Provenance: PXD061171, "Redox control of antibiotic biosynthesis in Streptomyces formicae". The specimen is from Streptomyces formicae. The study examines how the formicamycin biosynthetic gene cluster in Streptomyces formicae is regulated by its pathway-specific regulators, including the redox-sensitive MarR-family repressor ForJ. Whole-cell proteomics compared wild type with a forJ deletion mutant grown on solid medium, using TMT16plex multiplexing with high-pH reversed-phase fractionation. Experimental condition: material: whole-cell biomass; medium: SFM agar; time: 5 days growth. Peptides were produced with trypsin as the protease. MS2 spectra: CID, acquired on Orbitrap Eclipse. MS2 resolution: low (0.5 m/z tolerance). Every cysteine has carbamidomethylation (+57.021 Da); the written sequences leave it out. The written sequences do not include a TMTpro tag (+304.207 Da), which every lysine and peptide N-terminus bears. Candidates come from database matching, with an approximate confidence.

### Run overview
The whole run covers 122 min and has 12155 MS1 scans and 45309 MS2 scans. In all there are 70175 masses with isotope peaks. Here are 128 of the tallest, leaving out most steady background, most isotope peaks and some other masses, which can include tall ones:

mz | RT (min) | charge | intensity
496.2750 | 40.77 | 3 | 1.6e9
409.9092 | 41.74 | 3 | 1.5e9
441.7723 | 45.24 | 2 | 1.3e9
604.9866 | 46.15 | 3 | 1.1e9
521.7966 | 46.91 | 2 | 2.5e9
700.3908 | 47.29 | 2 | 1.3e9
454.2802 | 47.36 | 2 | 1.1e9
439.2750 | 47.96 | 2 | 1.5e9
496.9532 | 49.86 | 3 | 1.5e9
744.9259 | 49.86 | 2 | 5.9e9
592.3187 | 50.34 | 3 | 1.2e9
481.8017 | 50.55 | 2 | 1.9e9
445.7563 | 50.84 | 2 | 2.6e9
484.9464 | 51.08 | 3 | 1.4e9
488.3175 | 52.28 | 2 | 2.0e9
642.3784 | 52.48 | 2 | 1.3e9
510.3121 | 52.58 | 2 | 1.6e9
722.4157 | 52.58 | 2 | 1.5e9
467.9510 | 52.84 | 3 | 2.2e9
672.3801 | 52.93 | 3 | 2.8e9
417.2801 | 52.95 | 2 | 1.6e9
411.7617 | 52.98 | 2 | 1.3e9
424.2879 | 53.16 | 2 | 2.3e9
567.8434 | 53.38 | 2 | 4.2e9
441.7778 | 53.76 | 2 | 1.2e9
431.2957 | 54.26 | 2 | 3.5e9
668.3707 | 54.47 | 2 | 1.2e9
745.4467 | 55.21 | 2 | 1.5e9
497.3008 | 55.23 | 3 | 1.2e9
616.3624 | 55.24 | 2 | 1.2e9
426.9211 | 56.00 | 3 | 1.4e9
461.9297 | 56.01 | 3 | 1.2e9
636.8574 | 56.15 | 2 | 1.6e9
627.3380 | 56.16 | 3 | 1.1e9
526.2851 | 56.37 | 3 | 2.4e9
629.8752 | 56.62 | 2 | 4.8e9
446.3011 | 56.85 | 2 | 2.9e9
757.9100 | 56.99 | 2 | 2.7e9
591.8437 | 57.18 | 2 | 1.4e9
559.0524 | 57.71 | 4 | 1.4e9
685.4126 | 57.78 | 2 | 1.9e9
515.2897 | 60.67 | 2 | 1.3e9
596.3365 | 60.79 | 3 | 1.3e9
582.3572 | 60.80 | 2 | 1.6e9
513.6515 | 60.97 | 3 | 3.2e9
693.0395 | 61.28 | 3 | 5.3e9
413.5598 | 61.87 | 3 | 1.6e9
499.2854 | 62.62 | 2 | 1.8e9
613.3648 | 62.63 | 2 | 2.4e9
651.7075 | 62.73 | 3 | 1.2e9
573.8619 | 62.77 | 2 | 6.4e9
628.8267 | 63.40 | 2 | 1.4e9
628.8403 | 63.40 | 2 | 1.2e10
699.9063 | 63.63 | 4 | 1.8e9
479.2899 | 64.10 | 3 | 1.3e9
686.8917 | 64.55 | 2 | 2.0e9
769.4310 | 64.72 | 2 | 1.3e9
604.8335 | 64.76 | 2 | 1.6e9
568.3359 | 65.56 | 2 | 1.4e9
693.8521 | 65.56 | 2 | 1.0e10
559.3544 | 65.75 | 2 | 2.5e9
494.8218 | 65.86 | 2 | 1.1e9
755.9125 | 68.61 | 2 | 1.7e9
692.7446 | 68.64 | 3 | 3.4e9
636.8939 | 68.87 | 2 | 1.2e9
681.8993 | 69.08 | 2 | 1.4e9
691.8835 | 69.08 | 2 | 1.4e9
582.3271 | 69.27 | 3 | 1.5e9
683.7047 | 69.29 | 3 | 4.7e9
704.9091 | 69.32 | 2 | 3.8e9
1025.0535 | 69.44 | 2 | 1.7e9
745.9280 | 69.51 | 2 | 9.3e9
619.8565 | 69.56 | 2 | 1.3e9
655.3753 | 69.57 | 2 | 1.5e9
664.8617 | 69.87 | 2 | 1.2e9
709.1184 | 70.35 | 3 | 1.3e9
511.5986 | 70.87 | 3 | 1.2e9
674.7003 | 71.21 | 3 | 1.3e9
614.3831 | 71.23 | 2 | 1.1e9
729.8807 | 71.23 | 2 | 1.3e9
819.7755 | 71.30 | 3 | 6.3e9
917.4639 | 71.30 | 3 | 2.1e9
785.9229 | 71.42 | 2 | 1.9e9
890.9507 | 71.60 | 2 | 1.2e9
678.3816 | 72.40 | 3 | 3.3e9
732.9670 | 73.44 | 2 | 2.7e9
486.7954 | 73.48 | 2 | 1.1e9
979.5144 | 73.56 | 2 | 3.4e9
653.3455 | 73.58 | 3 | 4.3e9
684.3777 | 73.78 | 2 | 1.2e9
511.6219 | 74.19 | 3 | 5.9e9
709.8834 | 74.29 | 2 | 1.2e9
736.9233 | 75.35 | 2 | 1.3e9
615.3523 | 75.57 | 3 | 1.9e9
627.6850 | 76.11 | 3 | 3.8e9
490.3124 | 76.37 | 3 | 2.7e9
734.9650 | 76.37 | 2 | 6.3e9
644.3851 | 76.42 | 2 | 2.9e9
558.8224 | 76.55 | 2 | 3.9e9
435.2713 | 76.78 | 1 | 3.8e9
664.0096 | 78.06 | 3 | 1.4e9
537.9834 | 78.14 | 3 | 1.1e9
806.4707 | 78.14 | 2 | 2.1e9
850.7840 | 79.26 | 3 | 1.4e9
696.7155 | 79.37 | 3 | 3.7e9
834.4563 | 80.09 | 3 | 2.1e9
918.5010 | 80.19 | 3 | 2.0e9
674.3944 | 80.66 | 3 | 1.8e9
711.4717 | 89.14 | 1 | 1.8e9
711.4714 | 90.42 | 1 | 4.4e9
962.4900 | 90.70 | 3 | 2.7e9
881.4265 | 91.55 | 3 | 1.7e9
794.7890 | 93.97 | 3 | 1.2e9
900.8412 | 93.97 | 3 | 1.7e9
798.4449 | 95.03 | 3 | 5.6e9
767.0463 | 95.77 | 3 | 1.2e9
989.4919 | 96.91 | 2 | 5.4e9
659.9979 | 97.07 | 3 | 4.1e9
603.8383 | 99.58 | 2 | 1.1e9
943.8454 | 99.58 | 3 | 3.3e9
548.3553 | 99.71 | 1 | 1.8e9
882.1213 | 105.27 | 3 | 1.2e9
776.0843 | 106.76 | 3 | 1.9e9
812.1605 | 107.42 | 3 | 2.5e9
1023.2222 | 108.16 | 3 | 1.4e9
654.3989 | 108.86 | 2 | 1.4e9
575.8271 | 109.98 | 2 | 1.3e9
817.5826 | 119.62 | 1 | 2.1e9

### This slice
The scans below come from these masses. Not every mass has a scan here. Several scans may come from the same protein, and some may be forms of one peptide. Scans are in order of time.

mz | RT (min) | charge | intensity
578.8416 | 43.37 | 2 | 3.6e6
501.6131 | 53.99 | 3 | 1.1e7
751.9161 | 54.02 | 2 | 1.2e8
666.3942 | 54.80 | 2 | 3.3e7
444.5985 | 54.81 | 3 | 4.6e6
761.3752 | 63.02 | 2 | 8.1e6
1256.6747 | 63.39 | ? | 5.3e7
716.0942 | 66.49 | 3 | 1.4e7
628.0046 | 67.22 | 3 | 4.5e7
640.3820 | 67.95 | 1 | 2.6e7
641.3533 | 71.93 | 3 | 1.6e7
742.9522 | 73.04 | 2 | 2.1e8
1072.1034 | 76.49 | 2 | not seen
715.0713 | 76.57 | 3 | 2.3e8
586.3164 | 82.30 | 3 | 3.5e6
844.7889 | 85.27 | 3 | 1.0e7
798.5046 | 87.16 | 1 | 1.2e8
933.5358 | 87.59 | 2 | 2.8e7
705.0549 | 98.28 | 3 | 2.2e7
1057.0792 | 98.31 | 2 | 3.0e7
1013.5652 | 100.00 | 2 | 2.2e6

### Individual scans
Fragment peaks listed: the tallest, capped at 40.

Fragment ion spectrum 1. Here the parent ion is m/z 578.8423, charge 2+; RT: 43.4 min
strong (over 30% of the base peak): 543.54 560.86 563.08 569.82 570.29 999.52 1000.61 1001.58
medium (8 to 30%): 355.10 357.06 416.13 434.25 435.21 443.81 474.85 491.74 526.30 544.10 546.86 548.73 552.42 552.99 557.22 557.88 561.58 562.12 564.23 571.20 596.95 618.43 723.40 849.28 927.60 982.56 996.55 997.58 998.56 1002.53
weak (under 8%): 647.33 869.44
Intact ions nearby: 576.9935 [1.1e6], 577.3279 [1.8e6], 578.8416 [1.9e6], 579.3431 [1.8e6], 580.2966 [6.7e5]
Best candidate: ELAGHGIR
P(correct): 95%
Marked peaks: 434.25 b1, 569.82 parent-H2O^2, 618.43 b3, 647.33 a4, 723.40 y7, 869.44 b6, 982.56 b7

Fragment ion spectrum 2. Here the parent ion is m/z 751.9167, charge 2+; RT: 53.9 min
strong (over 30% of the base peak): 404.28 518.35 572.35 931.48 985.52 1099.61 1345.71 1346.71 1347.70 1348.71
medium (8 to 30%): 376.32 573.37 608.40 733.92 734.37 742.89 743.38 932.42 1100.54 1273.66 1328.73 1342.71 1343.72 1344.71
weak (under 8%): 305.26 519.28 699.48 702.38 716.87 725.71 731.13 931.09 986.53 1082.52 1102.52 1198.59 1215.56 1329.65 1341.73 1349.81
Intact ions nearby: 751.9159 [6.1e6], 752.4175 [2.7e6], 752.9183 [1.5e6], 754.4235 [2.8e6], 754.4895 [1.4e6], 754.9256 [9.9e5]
Best candidate: VNPSNDGNIIR
P(correct): 99%
Marked peaks: 376.32 a1, 404.28 b1, 518.35 b2, 519.28 b2 iso1, 572.35 y5, 573.37 y5 iso1, 702.38 b4, 742.89 parent-H2O^2, 931.48 b6, 932.42 b6 iso1, 985.52 y9, 986.53 y9 iso1, 1082.52 y10-NH3, 1099.61 y10, 1100.54 y10 iso1, 1102.52 b8, 1198.59 b9-NH3, 1215.56 b9, 1328.73 b10, 1329.65 b10 iso1

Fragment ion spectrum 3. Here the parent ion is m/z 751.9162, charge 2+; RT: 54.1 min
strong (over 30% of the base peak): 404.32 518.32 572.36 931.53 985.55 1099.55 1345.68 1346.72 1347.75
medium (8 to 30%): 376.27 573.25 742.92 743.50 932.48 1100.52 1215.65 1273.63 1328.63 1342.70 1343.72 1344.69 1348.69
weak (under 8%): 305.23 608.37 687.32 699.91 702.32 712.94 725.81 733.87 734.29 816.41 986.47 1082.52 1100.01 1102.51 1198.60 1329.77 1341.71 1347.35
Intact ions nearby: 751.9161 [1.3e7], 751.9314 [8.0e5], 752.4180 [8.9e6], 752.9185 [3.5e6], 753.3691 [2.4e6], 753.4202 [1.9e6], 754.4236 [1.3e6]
Same precursor as scan 2 and at about the same time. The peaks in common include scan 2's b4, b6, b8, b9, b10, y5, y9 and y10.
Best candidate: VNPSNDGNIIR
P(correct): 99%
Marked peaks: 376.27 a1, 404.32 b1, 518.32 b2, 572.36 y5, 573.25 y5 iso1, 687.32 y6, 702.32 b4, 742.92 parent-H2O^2, 816.41 b5, 931.53 b6, 932.48 b6 iso1, 985.55 y9, 986.47 y9 iso1, 1082.52 y10-NH3, 1099.55 y10, 1102.51 b8, 1198.60 b9-NH3, 1215.65 b9, 1328.63 b10, 1329.77 b10 iso1

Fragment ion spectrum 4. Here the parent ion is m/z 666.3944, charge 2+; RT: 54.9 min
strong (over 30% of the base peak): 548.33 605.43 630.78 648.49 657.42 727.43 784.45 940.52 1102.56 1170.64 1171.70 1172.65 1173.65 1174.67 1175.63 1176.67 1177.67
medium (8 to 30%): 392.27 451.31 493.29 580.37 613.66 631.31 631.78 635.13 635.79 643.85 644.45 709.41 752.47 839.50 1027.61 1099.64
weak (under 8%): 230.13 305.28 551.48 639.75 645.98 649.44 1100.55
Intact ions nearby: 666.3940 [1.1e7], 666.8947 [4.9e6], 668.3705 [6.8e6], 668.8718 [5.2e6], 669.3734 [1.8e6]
Best candidate: STSFGPK
P(correct): 99%
Marked peaks: 392.27 b1, 451.31 y1, 493.29 b2, 548.33 y2, 580.37 b3, 605.43 y3, 657.42 parent-H2O^2, 709.41 b4-H2O, 727.43 b4, 752.47 y4, 784.45 b5, 839.50 y5, 940.52 y6

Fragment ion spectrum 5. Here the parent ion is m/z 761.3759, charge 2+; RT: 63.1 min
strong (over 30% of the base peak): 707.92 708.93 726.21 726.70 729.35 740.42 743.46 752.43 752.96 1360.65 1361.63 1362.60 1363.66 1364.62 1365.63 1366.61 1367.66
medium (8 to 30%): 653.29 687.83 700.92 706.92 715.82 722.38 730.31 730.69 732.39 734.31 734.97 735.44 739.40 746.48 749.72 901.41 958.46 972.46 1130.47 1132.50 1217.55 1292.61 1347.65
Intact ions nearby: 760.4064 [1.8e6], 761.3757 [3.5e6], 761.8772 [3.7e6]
Best candidate: SFNFTACSGAR
P(correct): 90%
Marked peaks: 653.29 b3, 722.38 y7, 752.43 parent-H2O^2, 901.41 b5, 972.46 b6, 1130.47 y10, 1132.50 b7, 1347.65 b10

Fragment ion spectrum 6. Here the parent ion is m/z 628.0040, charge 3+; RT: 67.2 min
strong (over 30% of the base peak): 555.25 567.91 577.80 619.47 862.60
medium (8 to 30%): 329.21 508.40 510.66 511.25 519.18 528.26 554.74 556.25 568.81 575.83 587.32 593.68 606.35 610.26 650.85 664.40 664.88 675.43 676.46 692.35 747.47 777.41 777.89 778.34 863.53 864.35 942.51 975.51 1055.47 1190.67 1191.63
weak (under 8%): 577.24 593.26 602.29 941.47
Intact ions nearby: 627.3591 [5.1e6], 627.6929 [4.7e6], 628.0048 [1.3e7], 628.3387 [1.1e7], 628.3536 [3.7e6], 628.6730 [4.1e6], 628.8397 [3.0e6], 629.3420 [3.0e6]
Best candidate: LTLDDLSQHPEPGR
P(correct): 99%
Marked peaks: 329.21 y3, 511.25 y9^2, 555.25 y5, 556.25 y5 iso1, 567.91 y10^2, 664.40 b9^2, 692.35 y6, 747.47 b4, 777.89 b11^2, 862.60 b5, 863.53 b5 iso1, 975.51 b6, 1190.67 b8, 1191.63 b8 iso1

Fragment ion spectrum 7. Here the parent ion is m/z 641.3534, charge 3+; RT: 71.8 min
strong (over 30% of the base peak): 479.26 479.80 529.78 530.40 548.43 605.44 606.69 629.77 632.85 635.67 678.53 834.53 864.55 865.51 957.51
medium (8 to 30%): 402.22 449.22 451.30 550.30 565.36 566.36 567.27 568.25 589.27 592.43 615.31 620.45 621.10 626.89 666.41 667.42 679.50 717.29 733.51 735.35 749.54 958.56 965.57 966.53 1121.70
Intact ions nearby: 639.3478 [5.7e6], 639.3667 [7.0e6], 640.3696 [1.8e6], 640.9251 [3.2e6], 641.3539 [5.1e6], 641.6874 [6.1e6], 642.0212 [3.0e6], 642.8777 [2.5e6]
Best candidate: FILADTPGHVQYTR
P(correct): 99%
Marked peaks: 402.22 y6^2, 479.26 y8^2, 529.78 y9^2, 550.30 y4-NH3, 565.36 b2, 566.36 b2 iso1, 567.27 y4, 635.67 parent-H2O^3, 666.41 y5, 678.53 b10^2 or b3, 733.51 b11-H2O^2, 749.54 b4, 864.55 b5, 957.51 y8, 965.57 b6, 966.53 b6 iso1

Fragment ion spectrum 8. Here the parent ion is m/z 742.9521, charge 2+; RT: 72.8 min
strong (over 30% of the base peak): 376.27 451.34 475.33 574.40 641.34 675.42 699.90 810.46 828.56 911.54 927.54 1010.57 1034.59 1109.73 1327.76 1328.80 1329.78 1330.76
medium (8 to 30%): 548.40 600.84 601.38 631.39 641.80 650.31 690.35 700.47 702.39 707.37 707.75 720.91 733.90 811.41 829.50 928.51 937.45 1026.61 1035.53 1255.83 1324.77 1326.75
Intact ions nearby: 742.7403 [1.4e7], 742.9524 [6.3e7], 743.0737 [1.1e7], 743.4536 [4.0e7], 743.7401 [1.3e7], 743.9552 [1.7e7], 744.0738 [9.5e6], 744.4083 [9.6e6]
Best candidate: AVVTPFDK
P(correct): 99%
Marked peaks: 376.27 b1, 451.34 y1, 475.33 b2, 548.40 y2-H2O, 574.40 b3, 675.42 b4, 733.90 parent-H2O^2, 810.46 y4, 811.41 y4 iso1, 911.54 y5, 1010.57 y6, 1034.59 b7, 1035.53 b7 iso1, 1109.73 y7

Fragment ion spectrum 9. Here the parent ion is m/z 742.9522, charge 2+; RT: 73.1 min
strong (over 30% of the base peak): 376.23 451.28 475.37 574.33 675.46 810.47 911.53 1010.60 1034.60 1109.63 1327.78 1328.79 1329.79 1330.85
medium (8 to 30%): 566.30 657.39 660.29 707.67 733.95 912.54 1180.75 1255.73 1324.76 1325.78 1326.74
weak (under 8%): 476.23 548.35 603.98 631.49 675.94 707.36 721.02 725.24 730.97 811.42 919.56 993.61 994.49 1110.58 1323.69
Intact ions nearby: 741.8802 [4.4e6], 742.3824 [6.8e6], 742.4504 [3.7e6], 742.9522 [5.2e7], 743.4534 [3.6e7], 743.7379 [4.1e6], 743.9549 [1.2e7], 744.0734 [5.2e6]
The same precursor as scan 8 and at about the same time. Shared peaks include that scan's b3, b4, b7, y1, y4, y5, y6 and y7.
Best candidate: AVVTPFDK
P(correct): 99%
Marked peaks: 376.23 b1, 451.28 y1, 475.37 b2, 476.23 b2 iso1, 548.35 y2-H2O, 566.30 y2, 574.33 b3, 657.39 b4-H2O, 675.46 b4, 733.95 parent-H2O^2, 810.47 y4, 811.42 y4 iso1, 911.53 y5, 912.54 y5 iso1, 919.56 b6, 993.61 y6-NH3, 1010.60 y6, 1034.60 b7, 1109.63 y7, 1110.58 y7 iso1

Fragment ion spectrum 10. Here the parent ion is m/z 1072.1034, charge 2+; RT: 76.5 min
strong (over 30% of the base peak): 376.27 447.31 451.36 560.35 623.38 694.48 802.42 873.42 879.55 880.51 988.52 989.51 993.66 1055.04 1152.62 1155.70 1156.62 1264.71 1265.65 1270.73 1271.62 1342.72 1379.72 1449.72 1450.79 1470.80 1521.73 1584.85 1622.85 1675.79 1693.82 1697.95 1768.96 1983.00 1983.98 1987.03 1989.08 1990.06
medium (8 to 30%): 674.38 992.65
Best candidate: AAINGAADYLNAATAK
P(correct): 99%
Marked peaks: 376.27 b1, 447.31 b2, 451.36 y1, 560.35 b3, 623.38 y3, 674.38 b4, 694.48 y4, 802.42 b6, 873.42 b7, 879.55 y6, 880.51 y6 iso1, 988.52 b8, 989.51 b8 iso1, 992.65 y7, 1155.70 y8, 1156.62 y8 iso1, 1264.71 b10, 1270.73 y9, 1449.72 b12

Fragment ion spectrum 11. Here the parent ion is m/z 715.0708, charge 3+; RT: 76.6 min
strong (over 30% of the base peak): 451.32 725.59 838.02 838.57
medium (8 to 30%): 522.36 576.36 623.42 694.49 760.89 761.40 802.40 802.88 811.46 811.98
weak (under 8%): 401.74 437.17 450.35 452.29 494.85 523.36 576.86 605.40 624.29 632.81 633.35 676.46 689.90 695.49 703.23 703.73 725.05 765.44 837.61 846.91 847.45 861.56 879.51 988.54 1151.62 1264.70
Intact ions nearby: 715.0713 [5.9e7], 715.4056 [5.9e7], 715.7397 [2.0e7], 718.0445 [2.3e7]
Same neutral mass as scan 10, at another charge and at about the same time. Recurring here: that scan's b8, b10, y1, y3, y4 and y6.
Best candidate: AAINGAADYLNAATAK
P(correct): 99%
Marked peaks: 451.32 y1, 452.29 y1 iso1, 494.85 b8^2, 522.36 y2, 523.36 y2 iso1, 576.36 b9^2, 605.40 y3-H2O, 623.42 y3, 624.29 y3 iso1, 632.81 b10^2, 676.46 y4-H2O, 689.90 b11^2, 694.49 y4, 695.49 y4 iso1, 725.59 b12^2, 760.89 b13^2, 765.44 y5, 802.40 b6 or b14-H2O^2, 811.46 b14^2, 838.02 b15-H2O^2, 846.91 b15^2, 861.56 y6-H2O, 879.51 y6, 988.54 b8, 1151.62 b9, 1264.70 b10

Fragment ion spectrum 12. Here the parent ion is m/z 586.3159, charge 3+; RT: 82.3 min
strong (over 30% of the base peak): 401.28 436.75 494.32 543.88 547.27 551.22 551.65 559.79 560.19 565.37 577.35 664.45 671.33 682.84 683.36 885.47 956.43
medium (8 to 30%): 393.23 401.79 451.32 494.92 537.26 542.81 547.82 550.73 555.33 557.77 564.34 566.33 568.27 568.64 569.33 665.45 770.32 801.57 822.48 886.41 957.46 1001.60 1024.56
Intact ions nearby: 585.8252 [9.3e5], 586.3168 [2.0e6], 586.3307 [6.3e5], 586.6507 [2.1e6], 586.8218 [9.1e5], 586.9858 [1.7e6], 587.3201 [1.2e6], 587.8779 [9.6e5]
Best candidate: FIVHADVYDAFR
P(correct): 99%
Marked peaks: 393.23 y3, 401.28 b4^2, 436.75 b5^2, 494.32 b6^2, 543.88 b7^2, 547.27 y9^2, 565.37 b2, 566.33 b2 iso1, 664.45 b3, 665.45 b3 iso1, 671.33 y5, 682.84 b9^2, 770.32 y6, 801.57 b4, 885.47 y7, 886.41 y7 iso1, 956.43 y8, 957.46 y8 iso1

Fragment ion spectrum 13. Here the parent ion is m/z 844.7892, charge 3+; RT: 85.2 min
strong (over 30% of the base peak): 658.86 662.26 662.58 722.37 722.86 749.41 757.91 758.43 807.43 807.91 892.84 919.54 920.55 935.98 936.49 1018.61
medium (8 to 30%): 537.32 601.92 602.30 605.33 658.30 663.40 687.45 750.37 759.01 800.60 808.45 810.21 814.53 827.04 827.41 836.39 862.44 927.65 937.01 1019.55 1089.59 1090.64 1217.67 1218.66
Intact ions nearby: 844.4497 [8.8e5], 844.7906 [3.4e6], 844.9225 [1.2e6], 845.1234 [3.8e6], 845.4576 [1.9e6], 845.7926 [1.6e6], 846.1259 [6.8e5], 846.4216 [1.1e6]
Best candidate: GFHGVGVDEIGAAVGISGPGLYR
P(correct): 90%
Marked peaks: 537.32 b8^2, 601.92 b9^2, 605.33 y5, 658.30 b10^2, 662.26 y6, 722.86 b12^2, 749.41 y7, 750.37 y7 iso1, 757.91 b13^2, 807.91 b14^2, 827.04 b15-H2O^2, 836.39 b15^2, 862.44 y8, 892.84 b16^2, 919.54 y9, 920.55 y9 iso1, 936.49 b17^2, 1018.61 y10, 1019.55 y10 iso1, 1089.59 y11, 1217.67 y13

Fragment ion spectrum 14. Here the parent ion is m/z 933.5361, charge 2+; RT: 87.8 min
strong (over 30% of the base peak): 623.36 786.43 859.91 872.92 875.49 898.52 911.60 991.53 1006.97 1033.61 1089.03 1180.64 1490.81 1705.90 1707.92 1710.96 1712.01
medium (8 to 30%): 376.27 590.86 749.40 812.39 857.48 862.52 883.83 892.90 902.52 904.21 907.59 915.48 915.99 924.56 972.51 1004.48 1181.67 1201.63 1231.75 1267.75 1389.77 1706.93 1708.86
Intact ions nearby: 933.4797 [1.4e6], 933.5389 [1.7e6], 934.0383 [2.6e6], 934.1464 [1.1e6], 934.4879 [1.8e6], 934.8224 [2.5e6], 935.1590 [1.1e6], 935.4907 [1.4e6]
Best candidate: ATSANLEPLLLTYR
P(correct): 99%
Marked peaks: 376.27 b1, 749.40 b5, 857.48 y7-H2O, 862.52 b6, 875.49 y7, 924.56 parent-H2O^2, 991.53 b7, 1004.48 y8, 1201.63 b9, 1231.75 y10, 1389.77 y12, 1490.81 y13

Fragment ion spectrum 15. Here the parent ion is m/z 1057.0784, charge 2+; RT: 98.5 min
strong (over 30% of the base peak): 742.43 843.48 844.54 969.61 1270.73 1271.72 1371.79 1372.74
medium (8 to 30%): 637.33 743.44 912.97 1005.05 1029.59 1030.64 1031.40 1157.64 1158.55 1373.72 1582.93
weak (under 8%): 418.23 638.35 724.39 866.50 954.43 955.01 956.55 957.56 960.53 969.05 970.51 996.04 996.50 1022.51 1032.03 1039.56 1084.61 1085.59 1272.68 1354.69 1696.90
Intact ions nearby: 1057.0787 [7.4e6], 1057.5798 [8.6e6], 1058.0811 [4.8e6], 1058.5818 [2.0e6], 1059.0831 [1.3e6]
Best candidate: IVADYYGALTPINQLAS
P(correct): 90%
Marked peaks: 724.39 y7-H2O, 742.43 y7, 843.48 y8, 866.50 b5, 956.55 y9, 1029.59 b6, 1084.61 y11, 1157.64 b8, 1270.73 b9, 1371.79 b10

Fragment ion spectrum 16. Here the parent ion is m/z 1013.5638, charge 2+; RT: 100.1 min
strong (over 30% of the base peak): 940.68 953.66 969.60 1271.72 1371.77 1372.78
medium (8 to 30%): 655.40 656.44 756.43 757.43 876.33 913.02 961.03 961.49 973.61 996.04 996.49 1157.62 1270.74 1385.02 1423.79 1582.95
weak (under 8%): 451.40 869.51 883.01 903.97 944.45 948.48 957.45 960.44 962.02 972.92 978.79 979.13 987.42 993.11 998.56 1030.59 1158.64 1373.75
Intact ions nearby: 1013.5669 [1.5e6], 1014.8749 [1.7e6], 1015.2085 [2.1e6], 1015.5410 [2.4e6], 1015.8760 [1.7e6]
Best candidate: IVADYYGALTPINQLA
P(correct): 50%
Also possible: something else (confidence 50%)
Marked peaks: 655.40 y6, 756.43 y7, 869.51 y8, 940.68 y9, 1157.62 b8, 1270.74 b9, 1371.77 b10

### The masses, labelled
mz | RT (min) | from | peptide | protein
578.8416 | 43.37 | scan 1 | ELAGHGIR | Succinate-semialdehyde dehydrogenase [NAD], Succinate-semialdehyde dehydrogenase [NAD(P)+] (A0A291QL97)
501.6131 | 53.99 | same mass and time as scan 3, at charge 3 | VNPSNDGNIIR | frr
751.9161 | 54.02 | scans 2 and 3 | VNPSNDGNIIR | frr
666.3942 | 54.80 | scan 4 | STSFGPK | HTH domain of SpoOJ/ParA/ParB/repB family protein (A0A291Q4K7)
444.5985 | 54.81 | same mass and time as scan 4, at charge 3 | STSFGPK | HTH domain of SpoOJ/ParA/ParB/repB family protein (A0A291Q4K7)
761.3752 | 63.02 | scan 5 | SFNFTACSGAR | triacylglycerol lipase (A0A291Q4U8)
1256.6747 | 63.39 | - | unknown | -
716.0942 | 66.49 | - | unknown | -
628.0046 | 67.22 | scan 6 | LTLDDLSQHPEPGR | sulfate adenylyltransferase (A0A291QHS1)
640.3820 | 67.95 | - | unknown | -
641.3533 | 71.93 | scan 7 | FILADTPGHVQYTR | sulfate adenylyltransferase (A0A291QHS1)
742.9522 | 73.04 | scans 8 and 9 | AVVTPFDK | frr
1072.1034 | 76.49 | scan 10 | AAINGAADYLNAATAK | triacylglycerol lipase (A0A291Q4U8)
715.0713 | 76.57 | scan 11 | AAINGAADYLNAATAK | triacylglycerol lipase (A0A291Q4U8)
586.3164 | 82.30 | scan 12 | FIVHADVYDAFR | Succinate-semialdehyde dehydrogenase [NAD], Succinate-semialdehyde dehydrogenase [NAD(P)+] (A0A291QL97)
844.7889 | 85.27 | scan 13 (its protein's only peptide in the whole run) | GFHGVGVDEIGAAVGISGPGLYR | TetR/AcrR family transcriptional regulator (A0ABY3WWT3) (rests on one peptide)
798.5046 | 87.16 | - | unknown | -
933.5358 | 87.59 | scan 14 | ATSANLEPLLLTYR | HTH domain of SpoOJ/ParA/ParB/repB family protein (A0A291Q4K7)
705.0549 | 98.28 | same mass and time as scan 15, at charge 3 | IVADYYGALTPINQLAS | frr
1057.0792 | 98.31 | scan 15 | IVADYYGALTPINQLAS | frr
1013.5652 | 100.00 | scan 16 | IVADYYGALTPINQLA (only a guess) | frr, if the peptide is right

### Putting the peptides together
- Scans 1 and 12: 2 peptides of Succinate-semialdehyde dehydrogenase [NAD], Succinate-semialdehyde dehydrogenase [NAD(P)+] (KY5_7320c, A0A291QL97). These scans cover residues 274-285 and 444-451 of its 468 residues.
- Scans 2, 3, 8, 9 and 15: 3 peptides of Ribosome-recycling factor (frr, A0A291QH91). These scans cover residues 40-56, 65-72 and 89-99 of its 185 residues. Scan 16 may belong here too.
- Scans 4 and 14: 2 peptides of HTH domain of SpoOJ/ParA/ParB/repB family protein (KY5_1692, A0A291Q4K7). These scans cover residues 146-159 and 407-413 of its 425 residues.
- Scans 5, 10 and 11: 2 peptides of triacylglycerol lipase (KY5_1594c, A0A291Q4U8). These scans cover residues 83-93 and 198-213 of its 272 residues.
- Scans 6 and 7: 2 peptides of sulfate adenylyltransferase (KY5_6342c, A0A291QHS1). These scans cover residues 102-115 and 371-384 of its 458 residues.